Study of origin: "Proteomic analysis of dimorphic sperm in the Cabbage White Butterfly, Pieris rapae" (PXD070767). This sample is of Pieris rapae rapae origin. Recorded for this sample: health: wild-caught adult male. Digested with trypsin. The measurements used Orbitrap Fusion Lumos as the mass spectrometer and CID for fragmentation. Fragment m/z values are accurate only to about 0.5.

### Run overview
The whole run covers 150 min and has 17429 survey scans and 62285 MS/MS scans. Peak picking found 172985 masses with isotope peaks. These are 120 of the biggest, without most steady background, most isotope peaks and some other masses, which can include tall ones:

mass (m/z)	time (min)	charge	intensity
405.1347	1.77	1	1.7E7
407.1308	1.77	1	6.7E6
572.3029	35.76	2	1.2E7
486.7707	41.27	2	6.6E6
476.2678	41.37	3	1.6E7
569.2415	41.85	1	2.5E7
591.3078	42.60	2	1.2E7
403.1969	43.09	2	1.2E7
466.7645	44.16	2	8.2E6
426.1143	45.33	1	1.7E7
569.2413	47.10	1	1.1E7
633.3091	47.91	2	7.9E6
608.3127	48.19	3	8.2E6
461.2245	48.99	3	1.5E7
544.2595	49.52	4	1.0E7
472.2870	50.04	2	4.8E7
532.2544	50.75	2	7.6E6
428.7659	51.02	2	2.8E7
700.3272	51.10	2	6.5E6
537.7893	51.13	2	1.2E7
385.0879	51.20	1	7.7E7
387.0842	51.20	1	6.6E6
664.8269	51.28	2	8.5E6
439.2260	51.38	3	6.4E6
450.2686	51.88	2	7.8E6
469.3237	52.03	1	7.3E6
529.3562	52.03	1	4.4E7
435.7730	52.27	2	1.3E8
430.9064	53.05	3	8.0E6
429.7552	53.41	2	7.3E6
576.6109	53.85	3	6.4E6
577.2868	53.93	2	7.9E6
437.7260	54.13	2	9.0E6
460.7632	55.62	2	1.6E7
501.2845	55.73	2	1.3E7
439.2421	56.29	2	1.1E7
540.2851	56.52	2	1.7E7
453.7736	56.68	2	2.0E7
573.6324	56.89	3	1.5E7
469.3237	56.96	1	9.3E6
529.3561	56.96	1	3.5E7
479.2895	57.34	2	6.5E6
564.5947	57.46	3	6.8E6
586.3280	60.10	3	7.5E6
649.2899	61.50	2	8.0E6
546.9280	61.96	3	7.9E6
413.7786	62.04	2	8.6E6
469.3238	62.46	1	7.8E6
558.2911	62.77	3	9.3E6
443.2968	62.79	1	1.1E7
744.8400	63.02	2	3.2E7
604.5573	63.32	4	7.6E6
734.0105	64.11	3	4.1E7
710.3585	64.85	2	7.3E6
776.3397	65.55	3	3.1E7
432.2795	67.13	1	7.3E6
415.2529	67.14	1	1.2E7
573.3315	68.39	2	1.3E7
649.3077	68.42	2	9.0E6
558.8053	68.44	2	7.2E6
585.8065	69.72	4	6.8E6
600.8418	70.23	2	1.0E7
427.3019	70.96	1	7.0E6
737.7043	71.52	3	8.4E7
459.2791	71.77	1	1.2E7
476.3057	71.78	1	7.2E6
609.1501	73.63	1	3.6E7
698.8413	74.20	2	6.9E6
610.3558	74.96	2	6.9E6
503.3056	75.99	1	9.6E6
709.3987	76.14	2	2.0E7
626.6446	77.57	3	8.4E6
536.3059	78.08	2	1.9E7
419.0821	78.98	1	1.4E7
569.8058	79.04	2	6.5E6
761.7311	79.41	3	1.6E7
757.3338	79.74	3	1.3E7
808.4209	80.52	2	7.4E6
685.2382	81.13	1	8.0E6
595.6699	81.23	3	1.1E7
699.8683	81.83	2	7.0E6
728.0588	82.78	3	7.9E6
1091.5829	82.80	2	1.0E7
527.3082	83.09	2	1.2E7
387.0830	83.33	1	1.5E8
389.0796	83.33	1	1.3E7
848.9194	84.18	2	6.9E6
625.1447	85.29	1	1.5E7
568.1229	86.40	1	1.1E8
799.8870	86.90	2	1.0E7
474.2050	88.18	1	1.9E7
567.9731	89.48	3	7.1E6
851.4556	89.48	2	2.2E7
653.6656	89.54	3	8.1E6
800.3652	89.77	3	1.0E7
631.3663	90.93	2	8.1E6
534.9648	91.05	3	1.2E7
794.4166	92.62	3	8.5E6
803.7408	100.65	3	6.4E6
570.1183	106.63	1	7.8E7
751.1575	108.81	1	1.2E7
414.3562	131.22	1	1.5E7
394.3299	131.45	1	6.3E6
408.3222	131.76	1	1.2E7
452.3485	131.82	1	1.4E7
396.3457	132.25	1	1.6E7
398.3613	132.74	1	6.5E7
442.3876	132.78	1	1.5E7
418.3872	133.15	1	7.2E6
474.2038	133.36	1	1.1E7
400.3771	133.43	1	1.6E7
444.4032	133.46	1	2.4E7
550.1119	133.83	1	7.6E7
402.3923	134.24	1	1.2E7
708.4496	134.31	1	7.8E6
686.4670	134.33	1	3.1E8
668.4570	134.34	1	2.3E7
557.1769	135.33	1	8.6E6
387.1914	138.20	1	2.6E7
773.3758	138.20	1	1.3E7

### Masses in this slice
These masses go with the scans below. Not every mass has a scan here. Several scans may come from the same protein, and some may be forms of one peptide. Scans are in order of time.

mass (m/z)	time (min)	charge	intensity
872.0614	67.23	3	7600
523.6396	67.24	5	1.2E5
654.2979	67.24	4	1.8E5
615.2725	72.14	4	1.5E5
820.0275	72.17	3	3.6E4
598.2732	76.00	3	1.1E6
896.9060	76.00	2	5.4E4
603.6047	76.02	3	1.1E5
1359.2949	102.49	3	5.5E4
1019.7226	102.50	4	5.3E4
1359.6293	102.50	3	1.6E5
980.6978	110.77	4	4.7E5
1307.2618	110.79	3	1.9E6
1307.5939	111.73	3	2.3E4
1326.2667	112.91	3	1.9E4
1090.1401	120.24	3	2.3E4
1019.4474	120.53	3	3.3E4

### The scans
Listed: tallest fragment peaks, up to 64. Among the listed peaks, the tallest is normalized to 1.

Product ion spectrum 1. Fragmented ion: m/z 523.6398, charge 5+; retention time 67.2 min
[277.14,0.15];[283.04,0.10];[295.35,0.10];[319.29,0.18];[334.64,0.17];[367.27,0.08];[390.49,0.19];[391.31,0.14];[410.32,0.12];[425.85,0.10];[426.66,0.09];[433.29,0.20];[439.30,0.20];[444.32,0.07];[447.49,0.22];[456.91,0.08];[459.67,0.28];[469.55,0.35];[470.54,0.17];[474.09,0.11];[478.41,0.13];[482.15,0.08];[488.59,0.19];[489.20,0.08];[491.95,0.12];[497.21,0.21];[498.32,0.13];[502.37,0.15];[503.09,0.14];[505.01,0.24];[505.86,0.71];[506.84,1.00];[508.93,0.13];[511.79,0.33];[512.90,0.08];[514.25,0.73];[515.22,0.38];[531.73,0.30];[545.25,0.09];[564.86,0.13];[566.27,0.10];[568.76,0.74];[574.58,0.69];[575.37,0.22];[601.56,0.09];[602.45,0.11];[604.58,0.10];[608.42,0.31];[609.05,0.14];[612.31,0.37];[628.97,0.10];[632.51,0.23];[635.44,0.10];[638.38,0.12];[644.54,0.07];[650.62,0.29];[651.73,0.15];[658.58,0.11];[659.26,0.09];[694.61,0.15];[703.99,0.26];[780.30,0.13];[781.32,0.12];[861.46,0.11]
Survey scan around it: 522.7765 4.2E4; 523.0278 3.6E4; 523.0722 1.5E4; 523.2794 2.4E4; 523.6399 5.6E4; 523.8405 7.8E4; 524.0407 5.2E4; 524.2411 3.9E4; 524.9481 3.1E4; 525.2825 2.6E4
Assigned peaks: y11++ (703.99), y11+++ (469.55), y14++ +EGE (861.46), y14+++ (574.58), y15+++ +I (612.31), b7 (780.30), b9++ +IE (511.79)
ID: SPVHIMDIEGEMFC(cam)KGDDYSKR - secure
Protein: Uncharacterized protein (PMACD_LOCUS520, A0A821LBT9, Pieris macdunnoughi)

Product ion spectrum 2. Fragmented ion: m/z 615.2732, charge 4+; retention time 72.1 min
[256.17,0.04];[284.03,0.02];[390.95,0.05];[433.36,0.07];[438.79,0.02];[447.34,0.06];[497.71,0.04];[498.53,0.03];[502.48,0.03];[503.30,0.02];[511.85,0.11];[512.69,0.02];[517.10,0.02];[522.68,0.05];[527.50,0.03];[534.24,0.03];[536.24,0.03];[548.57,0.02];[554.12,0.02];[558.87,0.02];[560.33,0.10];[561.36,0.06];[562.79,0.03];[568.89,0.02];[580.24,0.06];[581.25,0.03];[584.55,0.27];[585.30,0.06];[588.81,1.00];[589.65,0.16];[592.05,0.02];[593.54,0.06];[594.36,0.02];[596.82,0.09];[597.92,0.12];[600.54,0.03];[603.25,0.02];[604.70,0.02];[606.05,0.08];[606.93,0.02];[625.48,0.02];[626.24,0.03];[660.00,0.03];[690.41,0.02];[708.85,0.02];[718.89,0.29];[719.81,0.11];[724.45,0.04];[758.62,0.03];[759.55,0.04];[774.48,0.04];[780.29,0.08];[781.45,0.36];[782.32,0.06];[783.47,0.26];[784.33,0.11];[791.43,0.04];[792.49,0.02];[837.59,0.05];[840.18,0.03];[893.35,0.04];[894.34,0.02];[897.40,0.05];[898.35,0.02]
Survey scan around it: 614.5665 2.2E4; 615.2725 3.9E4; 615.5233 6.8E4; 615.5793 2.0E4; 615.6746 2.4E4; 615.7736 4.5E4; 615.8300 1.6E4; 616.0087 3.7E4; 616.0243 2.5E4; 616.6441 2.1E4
Relative to scan 1, the neutral mass is about 156.10 Da lighter. The peaks in common include scan 1's b7 and b9++. Shifted by that mass, divided by the ion's charge: scan 1's y14++ to 783.47 (y13++ here).
Assigned peaks: y12++ (718.89), y13++ +E (783.47), b3 +SPV (284.03), b5 +HI (534.24), b7 +MD (780.29), b8 +I (893.35), b9++ +E (511.85), a3 (256.17), y9++ or y14+++ (560.33), b8 isotope (894.34)
ID: SPVHIMDIEGEMFC(cam)KGDDYSK - secure
Protein: Uncharacterized protein (PMACD_LOCUS520, A0A821LBT9, Pieris macdunnoughi)

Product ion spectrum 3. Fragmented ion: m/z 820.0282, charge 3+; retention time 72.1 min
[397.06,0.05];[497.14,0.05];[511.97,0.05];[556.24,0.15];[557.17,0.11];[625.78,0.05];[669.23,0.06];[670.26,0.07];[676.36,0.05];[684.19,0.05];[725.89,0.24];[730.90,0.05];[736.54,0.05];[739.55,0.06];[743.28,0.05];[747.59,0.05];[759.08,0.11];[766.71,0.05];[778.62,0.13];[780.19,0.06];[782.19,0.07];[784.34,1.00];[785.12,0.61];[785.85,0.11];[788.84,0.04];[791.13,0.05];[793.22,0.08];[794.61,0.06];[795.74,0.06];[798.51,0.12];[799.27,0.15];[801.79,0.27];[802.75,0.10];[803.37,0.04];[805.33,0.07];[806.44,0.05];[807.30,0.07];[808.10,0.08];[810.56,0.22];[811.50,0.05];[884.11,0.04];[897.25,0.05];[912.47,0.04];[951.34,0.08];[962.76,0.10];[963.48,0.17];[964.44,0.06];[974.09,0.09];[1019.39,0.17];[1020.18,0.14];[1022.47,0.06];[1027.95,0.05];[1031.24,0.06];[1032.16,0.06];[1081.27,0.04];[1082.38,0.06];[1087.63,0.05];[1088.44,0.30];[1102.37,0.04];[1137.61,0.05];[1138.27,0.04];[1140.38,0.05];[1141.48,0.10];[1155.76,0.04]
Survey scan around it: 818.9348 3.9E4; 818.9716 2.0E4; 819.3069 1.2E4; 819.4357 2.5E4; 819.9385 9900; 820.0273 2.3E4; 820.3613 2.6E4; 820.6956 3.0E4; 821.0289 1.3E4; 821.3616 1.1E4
Assigned peaks: y6 (684.19), y10++ (625.78), y16++ (962.76), y17++ +I (1019.39), y18++ +H (1088.44), y18+++ (725.89), y19++ +V (1137.61), y19+++ (759.08), b9 (1022.47), b12++ +GEM (670.26), b17++ (974.09)
ID: SPVHIMDIEGEMFC(cam)KGDDYSK - probable
Protein: Uncharacterized protein (PMACD_LOCUS520, A0A821LBT9, Pieris macdunnoughi)

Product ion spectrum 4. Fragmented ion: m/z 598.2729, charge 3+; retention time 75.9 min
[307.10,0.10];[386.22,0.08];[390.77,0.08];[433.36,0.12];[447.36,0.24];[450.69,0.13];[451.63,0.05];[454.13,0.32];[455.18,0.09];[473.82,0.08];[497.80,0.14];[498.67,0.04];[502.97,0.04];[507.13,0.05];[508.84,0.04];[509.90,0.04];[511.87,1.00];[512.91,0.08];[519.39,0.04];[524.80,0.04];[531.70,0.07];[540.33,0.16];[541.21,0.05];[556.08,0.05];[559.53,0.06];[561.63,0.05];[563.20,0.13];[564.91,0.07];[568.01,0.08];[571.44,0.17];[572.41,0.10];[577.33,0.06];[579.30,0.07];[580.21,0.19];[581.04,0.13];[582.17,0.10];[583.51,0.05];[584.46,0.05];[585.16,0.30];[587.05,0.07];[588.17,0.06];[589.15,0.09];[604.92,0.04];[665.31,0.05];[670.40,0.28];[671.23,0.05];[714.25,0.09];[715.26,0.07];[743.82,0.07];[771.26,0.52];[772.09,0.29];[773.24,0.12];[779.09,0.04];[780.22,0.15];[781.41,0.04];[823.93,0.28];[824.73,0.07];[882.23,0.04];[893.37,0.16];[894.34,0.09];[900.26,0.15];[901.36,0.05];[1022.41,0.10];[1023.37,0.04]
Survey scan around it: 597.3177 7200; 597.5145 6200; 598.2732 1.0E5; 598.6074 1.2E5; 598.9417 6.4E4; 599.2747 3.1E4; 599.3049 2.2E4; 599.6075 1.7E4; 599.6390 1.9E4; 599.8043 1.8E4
Against scan 2, this peptide measures about 665.27 Da lighter. Recurring here: scan 2's b7, b8 and b9++. Moved by the same mass, divided by the ion's charge: that scan's y12++ to 386.22 (y6++ here), y13++ to 450.69 (y7++ here).
Assigned peaks: y2 +C(cam)K (307.10), y3 +F (454.13), y4 +M (585.16), y5 +E (714.25), y6 +G (771.26), y6++ (386.22), y7 +E (900.26), y7++ (450.69), y8++ +I (507.13), y9++ +D (564.91), b6 (665.31), b7 +D (780.22), b7++ (390.77), b8 +I (893.37), b8++ (447.36), b9 +E (1022.41), b9++ (511.87), b10++ +G (540.33), b11++ +E (604.92), b12++ +M (670.40), b13++ +F (743.82), b14++ +C(cam) (823.93), y7-H2O (882.23), y3 isotope (455.18), y6 isotope (772.09), b7 isotope (781.41), b8 isotope (894.34), y7 isotope (901.36), b9 isotope (1023.37)
ID: SPVHIMDIEGEMFC(cam)K - secure
Protein: Uncharacterized protein (PMACD_LOCUS520, A0A821LBT9, Pieris macdunnoughi)

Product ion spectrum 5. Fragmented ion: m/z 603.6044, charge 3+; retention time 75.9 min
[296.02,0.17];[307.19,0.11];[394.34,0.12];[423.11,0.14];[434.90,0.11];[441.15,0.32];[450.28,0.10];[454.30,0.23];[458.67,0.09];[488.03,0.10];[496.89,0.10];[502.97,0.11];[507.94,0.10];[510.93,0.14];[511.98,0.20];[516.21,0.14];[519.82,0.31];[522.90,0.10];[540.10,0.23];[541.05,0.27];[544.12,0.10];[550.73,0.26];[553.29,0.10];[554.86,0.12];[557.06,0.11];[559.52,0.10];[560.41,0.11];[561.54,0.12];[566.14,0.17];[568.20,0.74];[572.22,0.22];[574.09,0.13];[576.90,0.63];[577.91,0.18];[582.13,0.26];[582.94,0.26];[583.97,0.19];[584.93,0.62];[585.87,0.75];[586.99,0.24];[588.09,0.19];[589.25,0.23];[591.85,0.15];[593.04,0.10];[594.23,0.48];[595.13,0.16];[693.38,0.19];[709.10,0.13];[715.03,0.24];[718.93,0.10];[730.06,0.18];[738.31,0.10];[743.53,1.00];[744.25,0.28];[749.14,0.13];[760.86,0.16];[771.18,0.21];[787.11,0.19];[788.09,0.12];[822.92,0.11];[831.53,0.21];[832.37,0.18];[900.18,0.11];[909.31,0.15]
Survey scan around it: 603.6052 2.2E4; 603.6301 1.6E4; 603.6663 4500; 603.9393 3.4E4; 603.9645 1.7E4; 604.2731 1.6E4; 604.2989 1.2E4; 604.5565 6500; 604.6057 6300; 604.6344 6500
Compared with scan 4, the neutral mass is about 15.99 Da heavier. The peaks in common include scan 4's y2, y3, y4, y6 and y7. Shifted by that mass, divided by the ion's charge: that scan's b8 to 909.31, b9++ to 519.82.
Assigned peaks: y2 +C(cam)K (307.19), y3 +F (454.30), y4 +M (584.93), y6 +GE (771.18), y7 +E (900.18), b8 (909.31), b9++ +E (519.82), b5-H2O (516.21)
ID: SPVHIM(ox)DIEGEMFC(cam)K - favoured; SPVHIMDIEGEM(ox)FC(cam)K - outside chance
Protein: Uncharacterized protein (PMACD_LOCUS520, A0A821LBT9, Pieris macdunnoughi)

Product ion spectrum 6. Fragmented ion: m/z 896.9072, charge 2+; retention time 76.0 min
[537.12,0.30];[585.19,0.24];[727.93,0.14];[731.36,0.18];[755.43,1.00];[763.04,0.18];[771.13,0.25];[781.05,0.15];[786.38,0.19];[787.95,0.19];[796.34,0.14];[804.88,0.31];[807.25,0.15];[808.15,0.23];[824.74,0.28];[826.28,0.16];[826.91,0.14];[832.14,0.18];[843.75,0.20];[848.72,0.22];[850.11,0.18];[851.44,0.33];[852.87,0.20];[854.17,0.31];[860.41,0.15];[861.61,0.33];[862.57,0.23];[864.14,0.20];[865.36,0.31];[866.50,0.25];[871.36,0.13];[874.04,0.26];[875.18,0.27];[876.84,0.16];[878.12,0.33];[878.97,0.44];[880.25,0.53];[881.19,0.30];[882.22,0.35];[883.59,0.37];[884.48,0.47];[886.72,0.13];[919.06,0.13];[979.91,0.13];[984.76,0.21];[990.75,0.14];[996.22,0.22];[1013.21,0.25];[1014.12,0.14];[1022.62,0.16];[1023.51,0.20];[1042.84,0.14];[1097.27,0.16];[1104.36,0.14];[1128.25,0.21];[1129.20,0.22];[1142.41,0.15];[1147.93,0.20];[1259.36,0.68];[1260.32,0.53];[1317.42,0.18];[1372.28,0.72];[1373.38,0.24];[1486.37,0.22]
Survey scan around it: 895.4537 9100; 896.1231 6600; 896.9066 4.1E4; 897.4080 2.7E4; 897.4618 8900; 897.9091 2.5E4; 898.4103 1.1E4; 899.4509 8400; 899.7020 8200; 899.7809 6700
Assigned peaks: y4 (585.19), y6 +GE (771.13), y8 +IE (1013.21), y9 +D (1128.25), y10 +M (1259.36), y11 +I (1372.28), y12++ +H (755.43), y13++ +V (804.88), b13 (1486.37), y8-NH3 (996.22), b8-H2O (875.18), y8 isotope (1014.12), y10 isotope (1260.32), y11 isotope (1373.38)
ID: SPVHIMDIEGEMFC(cam)K - secure
Protein: Uncharacterized protein (PMACD_LOCUS520, A0A821LBT9, Pieris macdunnoughi)

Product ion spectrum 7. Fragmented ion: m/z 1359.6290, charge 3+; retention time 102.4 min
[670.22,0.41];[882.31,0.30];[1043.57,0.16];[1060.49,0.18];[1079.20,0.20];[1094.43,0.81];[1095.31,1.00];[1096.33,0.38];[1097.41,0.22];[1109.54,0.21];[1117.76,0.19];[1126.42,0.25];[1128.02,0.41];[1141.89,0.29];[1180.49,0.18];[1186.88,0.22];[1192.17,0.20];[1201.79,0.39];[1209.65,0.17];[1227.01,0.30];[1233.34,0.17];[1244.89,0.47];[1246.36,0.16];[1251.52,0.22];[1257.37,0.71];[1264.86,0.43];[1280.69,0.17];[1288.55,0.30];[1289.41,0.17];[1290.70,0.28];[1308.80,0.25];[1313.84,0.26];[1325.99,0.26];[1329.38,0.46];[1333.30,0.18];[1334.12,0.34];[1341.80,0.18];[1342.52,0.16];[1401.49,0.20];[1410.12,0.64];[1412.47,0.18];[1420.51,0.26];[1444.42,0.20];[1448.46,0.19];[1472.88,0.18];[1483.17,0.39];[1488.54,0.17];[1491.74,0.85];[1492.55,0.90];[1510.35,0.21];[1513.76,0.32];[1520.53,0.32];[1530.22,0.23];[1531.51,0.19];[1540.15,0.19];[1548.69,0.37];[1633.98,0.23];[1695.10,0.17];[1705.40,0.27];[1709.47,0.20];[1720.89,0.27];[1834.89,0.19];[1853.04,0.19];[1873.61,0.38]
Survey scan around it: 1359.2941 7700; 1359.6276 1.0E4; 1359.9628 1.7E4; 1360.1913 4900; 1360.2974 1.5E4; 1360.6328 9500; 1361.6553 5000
Assigned peaks: y6 (670.22), y8 +PD (882.31), y10 +PD (1094.43), y11 +Y (1257.37), y12 +Y (1420.51), y13 +Q (1548.69), y19++ (1079.20), y21++ +ES (1186.88), y22++ +Q (1251.52), y23++ +D (1308.80), b21++ (1264.86), b23++ +QY (1410.12), b24++ +Y (1491.74), b25++ +P (1540.15), b31++ (1873.61), b23-NH3++ or b23-H2O++ (1401.49), b28-NH3++ or b28-H2O++ (1695.10)
ID: REYLLAC(cam)DFYEDQESPVADLLQYYPDPDPEISPK at M+1 - probable
Protein: Uncharacterized protein (PMACD_LOCUS520, A0A821LBT9, Pieris macdunnoughi)

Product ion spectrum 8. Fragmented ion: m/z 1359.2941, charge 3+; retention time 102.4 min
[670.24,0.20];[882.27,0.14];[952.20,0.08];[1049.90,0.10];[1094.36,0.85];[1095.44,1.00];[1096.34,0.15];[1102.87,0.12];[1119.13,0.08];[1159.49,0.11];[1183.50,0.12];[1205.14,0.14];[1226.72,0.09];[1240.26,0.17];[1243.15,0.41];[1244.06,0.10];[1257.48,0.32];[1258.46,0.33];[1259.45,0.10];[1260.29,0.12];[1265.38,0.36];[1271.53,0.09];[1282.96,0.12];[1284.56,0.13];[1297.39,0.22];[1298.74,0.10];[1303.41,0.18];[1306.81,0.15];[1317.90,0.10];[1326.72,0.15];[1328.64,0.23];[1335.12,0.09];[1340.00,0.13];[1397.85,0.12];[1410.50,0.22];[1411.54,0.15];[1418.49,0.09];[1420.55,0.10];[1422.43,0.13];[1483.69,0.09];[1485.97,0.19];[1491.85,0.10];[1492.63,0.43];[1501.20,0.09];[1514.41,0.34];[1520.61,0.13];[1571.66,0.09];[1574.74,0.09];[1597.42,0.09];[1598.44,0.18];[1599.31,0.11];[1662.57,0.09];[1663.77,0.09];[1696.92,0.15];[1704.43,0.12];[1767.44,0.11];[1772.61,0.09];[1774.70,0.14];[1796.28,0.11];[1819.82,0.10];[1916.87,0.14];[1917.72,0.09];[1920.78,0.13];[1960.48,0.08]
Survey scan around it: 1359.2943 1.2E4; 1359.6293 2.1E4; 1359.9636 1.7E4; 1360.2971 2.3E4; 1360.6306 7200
Assigned peaks: y6 (670.24), y8 +PD (882.27), y10 +PD (1094.36), y11 +Y (1257.48), y12 +Y (1420.55), y15 +LLQ (1774.70), y33++ (1960.48), b22++ (1328.64), b23++ +Y (1410.50), b24++ +Y (1491.85), b32++ (1916.87)
ID: REYLLAC(cam)DFYEDQESPVADLLQYYPDPDPEISPK - uncertain
Protein: Uncharacterized protein (PMACD_LOCUS520, A0A821LBT9, Pieris macdunnoughi), if the peptide is right

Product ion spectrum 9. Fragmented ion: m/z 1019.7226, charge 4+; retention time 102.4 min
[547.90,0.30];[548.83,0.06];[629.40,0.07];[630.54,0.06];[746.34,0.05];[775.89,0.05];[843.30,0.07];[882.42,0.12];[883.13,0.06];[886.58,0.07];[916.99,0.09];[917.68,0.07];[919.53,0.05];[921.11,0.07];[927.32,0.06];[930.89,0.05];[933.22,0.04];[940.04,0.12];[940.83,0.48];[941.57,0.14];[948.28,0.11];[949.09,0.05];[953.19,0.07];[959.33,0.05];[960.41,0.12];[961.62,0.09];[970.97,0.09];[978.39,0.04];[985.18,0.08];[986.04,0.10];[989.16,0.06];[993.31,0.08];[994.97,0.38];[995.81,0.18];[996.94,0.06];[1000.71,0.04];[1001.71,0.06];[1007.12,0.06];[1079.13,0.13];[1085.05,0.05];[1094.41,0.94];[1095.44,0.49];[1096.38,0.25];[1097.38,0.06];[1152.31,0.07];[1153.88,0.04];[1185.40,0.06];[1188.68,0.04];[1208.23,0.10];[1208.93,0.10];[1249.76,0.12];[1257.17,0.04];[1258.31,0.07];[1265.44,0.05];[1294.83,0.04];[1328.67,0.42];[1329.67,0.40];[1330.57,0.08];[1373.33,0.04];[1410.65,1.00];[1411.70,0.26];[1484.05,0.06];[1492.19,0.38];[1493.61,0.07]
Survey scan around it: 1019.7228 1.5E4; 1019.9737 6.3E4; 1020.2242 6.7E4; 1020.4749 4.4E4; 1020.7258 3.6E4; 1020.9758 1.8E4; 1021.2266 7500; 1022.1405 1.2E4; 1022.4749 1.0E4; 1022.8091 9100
Assigned peaks: y8 (882.42), y10 +PD (1094.41), y10++ (547.90), y11++ +Y (629.40), y19++ (1079.13), y24++ (1373.33), b6 (746.34), b14++ (916.99), b15++ +S (960.41), b20++ (1208.23), b22++ +LQ (1328.67), y10 isotope (1095.44)
ID: REYLLAC(cam)DFYEDQESPVADLLQYYPDPDPEISPK - probable
Protein: Uncharacterized protein (PMACD_LOCUS520, A0A821LBT9, Pieris macdunnoughi)

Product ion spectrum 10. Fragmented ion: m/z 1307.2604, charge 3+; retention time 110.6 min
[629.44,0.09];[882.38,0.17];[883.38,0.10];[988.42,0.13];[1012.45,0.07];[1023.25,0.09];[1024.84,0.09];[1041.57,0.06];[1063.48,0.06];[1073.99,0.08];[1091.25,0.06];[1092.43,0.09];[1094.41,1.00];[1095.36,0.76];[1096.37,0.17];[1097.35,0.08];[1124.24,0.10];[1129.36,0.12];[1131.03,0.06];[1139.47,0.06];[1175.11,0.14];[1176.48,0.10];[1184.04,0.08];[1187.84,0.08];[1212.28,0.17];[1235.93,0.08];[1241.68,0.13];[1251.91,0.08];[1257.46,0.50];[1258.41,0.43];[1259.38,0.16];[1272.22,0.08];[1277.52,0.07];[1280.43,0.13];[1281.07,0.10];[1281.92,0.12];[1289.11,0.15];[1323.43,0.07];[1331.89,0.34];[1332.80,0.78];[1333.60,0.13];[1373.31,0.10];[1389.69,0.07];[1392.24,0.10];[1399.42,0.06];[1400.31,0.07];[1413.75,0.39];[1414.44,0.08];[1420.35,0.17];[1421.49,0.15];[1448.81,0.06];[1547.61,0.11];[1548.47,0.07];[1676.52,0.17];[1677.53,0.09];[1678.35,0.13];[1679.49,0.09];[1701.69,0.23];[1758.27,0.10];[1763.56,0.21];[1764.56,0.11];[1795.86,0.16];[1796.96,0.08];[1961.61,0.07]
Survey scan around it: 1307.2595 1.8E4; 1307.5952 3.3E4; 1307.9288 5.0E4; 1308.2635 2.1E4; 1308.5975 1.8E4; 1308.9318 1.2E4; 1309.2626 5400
Relative to scan 9, this peptide measures about 156.10 Da lighter. Recurring here: scan 9's y8, y10, y11++ and y24++.
Assigned peaks: y8 (882.38), y10 +PD (1094.41), y11 +Y (1257.46), y11++ (629.44), y24++ (1373.31), y29++ (1701.69), y30++ +L (1758.27), b8 (1012.45), b12 (1547.61), b13 +E (1676.52), b14 +S (1763.56), b22++ (1331.89), b23++ +Y (1413.75), y8 isotope (883.38), y10 isotope (1095.36), y11 isotope (1258.41), b13 isotope (1677.53), b14 isotope (1764.56)
ID: EYLLAC(cam)DFYEDQESPVADLLQYYPDPDPEISPK - probable
Protein: Uncharacterized protein (PMACD_LOCUS520, A0A821LBT9, Pieris macdunnoughi)

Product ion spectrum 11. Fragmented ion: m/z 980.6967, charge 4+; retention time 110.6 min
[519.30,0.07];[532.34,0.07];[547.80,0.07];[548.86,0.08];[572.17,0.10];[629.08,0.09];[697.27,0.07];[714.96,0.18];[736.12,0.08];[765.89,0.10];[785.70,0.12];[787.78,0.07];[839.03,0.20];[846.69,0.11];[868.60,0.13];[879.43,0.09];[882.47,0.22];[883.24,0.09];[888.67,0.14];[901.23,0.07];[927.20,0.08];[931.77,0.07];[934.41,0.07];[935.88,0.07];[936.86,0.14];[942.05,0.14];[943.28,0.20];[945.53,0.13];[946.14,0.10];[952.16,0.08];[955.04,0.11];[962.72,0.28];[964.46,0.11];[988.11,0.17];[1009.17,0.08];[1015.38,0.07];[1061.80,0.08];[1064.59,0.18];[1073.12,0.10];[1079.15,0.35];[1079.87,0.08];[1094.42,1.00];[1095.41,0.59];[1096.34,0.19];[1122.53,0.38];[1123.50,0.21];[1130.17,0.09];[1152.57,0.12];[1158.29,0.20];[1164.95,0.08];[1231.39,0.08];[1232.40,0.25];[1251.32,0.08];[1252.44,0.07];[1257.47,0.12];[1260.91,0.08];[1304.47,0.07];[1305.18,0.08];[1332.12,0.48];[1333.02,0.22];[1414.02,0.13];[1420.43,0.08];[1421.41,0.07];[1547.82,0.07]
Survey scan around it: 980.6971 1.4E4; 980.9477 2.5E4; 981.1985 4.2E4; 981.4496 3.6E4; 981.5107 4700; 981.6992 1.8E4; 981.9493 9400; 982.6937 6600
Same neutral mass as scan 10, in a different charge state and at about the same time. The peaks in common include scan 10's b12, b22++, b23++, y8, y10 and y11.
Assigned peaks: y8 (882.47), y10 +PD (1094.42), y10++ (547.80), y11 +Y (1257.47), y12 +Y (1420.43), y16++ (945.53), y19++ +PVA (1079.15), y20++ +S (1122.53), y22++ +QE (1251.32), b4 (519.30), b10 (1304.47), b12 +DQ (1547.82), b19++ (1130.17), b22++ +LQY (1332.12), b23++ +Y (1414.02), b5-H2O (572.17), b18-H2O++ (1064.59), y10 isotope (1095.41), y12 isotope (1421.41)
ID: EYLLAC(cam)DFYEDQESPVADLLQYYPDPDPEISPK - probable
Protein: Uncharacterized protein (PMACD_LOCUS520, A0A821LBT9, Pieris macdunnoughi)

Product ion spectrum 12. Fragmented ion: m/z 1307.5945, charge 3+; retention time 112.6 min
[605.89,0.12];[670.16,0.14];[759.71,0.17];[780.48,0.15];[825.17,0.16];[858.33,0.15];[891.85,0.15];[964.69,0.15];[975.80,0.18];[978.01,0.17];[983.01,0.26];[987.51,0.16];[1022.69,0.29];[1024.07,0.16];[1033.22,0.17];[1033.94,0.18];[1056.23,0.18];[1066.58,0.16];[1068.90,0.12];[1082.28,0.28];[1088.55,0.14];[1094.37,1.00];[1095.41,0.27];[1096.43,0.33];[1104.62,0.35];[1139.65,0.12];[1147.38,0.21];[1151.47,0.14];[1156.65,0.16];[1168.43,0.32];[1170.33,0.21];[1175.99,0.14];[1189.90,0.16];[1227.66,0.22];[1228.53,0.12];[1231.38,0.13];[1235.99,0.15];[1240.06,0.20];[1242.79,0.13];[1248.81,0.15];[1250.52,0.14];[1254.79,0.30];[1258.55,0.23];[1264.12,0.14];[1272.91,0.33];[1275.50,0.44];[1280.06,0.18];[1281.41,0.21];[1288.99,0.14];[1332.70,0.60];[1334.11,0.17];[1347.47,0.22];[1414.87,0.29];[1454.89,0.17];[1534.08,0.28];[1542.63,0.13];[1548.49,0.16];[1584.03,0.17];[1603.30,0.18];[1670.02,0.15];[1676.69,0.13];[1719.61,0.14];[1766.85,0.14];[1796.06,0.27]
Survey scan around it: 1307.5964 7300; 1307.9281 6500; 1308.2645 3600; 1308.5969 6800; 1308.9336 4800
Assigned peaks: none made
ID: unassigned

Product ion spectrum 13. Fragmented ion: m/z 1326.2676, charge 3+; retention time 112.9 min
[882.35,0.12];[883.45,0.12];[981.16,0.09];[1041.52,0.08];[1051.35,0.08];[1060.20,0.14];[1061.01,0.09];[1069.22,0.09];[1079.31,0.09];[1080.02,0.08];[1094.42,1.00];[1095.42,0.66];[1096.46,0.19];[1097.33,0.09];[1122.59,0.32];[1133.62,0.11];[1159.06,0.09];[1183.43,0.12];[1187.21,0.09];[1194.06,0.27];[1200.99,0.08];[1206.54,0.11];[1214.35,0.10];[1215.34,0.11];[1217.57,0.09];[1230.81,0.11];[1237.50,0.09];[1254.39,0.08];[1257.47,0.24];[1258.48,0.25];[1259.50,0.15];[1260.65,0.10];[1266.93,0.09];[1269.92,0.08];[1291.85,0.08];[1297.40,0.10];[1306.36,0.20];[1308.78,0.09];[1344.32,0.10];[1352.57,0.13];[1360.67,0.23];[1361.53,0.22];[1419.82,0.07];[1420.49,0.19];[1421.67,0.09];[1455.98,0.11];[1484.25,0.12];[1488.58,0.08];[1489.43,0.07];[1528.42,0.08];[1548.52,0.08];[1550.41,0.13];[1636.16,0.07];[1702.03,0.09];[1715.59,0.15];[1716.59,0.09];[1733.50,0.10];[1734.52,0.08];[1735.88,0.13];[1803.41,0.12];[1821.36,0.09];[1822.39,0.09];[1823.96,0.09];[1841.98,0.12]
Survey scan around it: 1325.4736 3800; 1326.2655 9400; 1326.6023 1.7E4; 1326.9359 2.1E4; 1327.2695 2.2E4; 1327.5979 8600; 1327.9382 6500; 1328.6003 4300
Assigned peaks: y8 (882.35), y10 +PD (1094.42), y11 +Y (1257.47), y12 +Y (1420.49), y17++ (981.16), y20++ +SPV (1122.59), y21++ +E (1187.21), y23++ +DQ (1308.78), y26++ +FYE (1528.42), b22++ (1360.67), b30++ (1823.96), b8-H2O (1051.35), b13-H2O (1715.59), b21-H2O++ (1269.92), y10 isotope (1095.42), y12 isotope (1421.67)
ID: (cam)-EYLLAC(cam)DFYEDQESPVADLLQYYPDPDPEISPK - outside chance
Protein: Uncharacterized protein (PMACD_LOCUS520, A0A821LBT9, Pieris macdunnoughi), if the peptide is right

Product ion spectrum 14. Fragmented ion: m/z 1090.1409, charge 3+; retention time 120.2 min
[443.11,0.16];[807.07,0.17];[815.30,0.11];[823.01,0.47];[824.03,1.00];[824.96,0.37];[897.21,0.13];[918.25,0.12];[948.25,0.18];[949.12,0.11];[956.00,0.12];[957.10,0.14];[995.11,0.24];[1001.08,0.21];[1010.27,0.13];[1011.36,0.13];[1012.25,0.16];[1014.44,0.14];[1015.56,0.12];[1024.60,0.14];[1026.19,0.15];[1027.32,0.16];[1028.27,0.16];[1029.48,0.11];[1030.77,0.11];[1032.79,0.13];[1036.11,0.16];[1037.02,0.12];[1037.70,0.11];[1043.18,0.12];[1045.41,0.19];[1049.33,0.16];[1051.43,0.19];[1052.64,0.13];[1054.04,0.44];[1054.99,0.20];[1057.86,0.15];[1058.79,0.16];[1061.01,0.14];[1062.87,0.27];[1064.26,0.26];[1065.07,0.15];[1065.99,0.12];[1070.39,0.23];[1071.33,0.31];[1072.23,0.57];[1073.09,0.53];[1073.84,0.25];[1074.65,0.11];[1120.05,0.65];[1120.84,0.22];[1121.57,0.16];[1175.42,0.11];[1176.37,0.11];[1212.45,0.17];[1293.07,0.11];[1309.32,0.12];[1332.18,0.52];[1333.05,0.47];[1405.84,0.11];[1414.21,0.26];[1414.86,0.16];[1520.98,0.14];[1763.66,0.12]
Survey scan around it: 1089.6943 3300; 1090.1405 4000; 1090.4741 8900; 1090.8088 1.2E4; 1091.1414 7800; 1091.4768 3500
Relative to scan 10, the neutral mass is about 651.36 Da lighter. Shared peaks include scan 10's b8, b14 and b22++. Shifted by that mass: that scan's y10 to 443.11 (y4 here).
Assigned peaks: y4 (443.11), y7 +QYY (897.21), y8 +L (1010.27), b8 (1012.25), b9 +Y (1175.42), b14 (1763.66), b18++ (1073.84), b22++ (1332.18)
ID: EYLLAC(cam)DFYEDQESPVADLLQYYPDPD - probable
Protein: Uncharacterized protein (PMACD_LOCUS520, A0A821LBT9, Pieris macdunnoughi)

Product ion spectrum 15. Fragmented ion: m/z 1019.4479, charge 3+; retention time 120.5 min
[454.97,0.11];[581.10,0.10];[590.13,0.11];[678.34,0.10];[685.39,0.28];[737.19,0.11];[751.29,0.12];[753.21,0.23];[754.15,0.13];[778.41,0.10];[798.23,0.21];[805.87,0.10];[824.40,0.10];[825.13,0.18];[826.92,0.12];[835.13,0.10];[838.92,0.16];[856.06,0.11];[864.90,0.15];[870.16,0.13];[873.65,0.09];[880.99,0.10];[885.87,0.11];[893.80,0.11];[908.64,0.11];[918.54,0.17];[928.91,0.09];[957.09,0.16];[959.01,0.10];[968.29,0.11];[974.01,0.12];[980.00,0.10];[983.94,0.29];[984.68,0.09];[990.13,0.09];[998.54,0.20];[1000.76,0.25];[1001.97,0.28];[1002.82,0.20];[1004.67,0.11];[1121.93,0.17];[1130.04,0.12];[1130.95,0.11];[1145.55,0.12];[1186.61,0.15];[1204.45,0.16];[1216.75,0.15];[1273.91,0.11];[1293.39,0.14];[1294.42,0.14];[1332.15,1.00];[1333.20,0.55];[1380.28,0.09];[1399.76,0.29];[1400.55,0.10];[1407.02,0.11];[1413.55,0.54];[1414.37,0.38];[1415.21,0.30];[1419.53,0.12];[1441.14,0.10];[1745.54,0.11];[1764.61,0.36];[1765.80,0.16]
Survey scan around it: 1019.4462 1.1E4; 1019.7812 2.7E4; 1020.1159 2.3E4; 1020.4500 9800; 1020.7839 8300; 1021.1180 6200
Compared with scan 14, the neutral mass is about 212.08 Da lighter. The peaks in common include that scan's b22++. Shifted by that mass: scan 14's y7 to 685.39 (y5 here), y8 to 798.23 (y6 here).
Assigned peaks: y5 (685.39), y6 +L (798.23), y11 (1293.39), b5 (590.13), b11 (1419.53), b13++ +QE (838.92), b19++ (1130.04), b20++ +L (1186.61), b22++ +QY (1332.15), b23++ +Y (1413.55)
ID: EYLLAC(cam)DFYEDQESPVADLLQYYPD - probable
Protein: Uncharacterized protein (PMACD_LOCUS520, A0A821LBT9, Pieris macdunnoughi)

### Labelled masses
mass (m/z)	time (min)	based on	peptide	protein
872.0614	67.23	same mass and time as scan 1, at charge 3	SPVHIMDIEGEMFC(cam)KGDDYSKR	Uncharacterized protein (A0A821LBT9)
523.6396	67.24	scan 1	SPVHIMDIEGEMFC(cam)KGDDYSKR	Uncharacterized protein (A0A821LBT9)
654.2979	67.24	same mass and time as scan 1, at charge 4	SPVHIMDIEGEMFC(cam)KGDDYSKR	Uncharacterized protein (A0A821LBT9)
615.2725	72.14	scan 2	SPVHIMDIEGEMFC(cam)KGDDYSK	Uncharacterized protein (A0A821LBT9)
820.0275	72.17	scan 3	SPVHIMDIEGEMFC(cam)KGDDYSK	Uncharacterized protein (A0A821LBT9)
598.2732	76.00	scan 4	SPVHIMDIEGEMFC(cam)K	Uncharacterized protein (A0A821LBT9)
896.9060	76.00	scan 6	SPVHIMDIEGEMFC(cam)K	Uncharacterized protein (A0A821LBT9)
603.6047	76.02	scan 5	SPVHIM(ox)DIEGEMFC(cam)K (site uncertain)	Uncharacterized protein (A0A821LBT9)
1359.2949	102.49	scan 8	REYLLAC(cam)DFYEDQESPVADLLQYYPDPDPEISPK (uncertain)	Uncharacterized protein (A0A821LBT9), if the peptide is right
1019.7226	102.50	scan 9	REYLLAC(cam)DFYEDQESPVADLLQYYPDPDPEISPK	Uncharacterized protein (A0A821LBT9)
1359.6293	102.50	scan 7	REYLLAC(cam)DFYEDQESPVADLLQYYPDPDPEISPK at M+1	Uncharacterized protein (A0A821LBT9)
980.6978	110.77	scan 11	EYLLAC(cam)DFYEDQESPVADLLQYYPDPDPEISPK	Uncharacterized protein (A0A821LBT9)
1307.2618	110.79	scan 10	EYLLAC(cam)DFYEDQESPVADLLQYYPDPDPEISPK	Uncharacterized protein (A0A821LBT9)
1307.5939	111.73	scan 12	unassigned	-
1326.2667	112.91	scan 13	(cam)-EYLLAC(cam)DFYEDQESPVADLLQYYPDPDPEISPK (only a guess)	Uncharacterized protein (A0A821LBT9), if the peptide is right
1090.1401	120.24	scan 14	EYLLAC(cam)DFYEDQESPVADLLQYYPDPD	Uncharacterized protein (A0A821LBT9)
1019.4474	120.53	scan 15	EYLLAC(cam)DFYEDQESPVADLLQYYPD	Uncharacterized protein (A0A821LBT9)

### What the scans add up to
- Scans 1, 2, 3, 4, 5, 6, 7, 9, 10, 11, 14 and 15: 7 peptides of Uncharacterized protein (PMACD_LOCUS520, A0A821LBT9, Pieris macdunnoughi). These scans cover residues 202-256 of its 259 residues. Scans 8 and 13 may belong here too.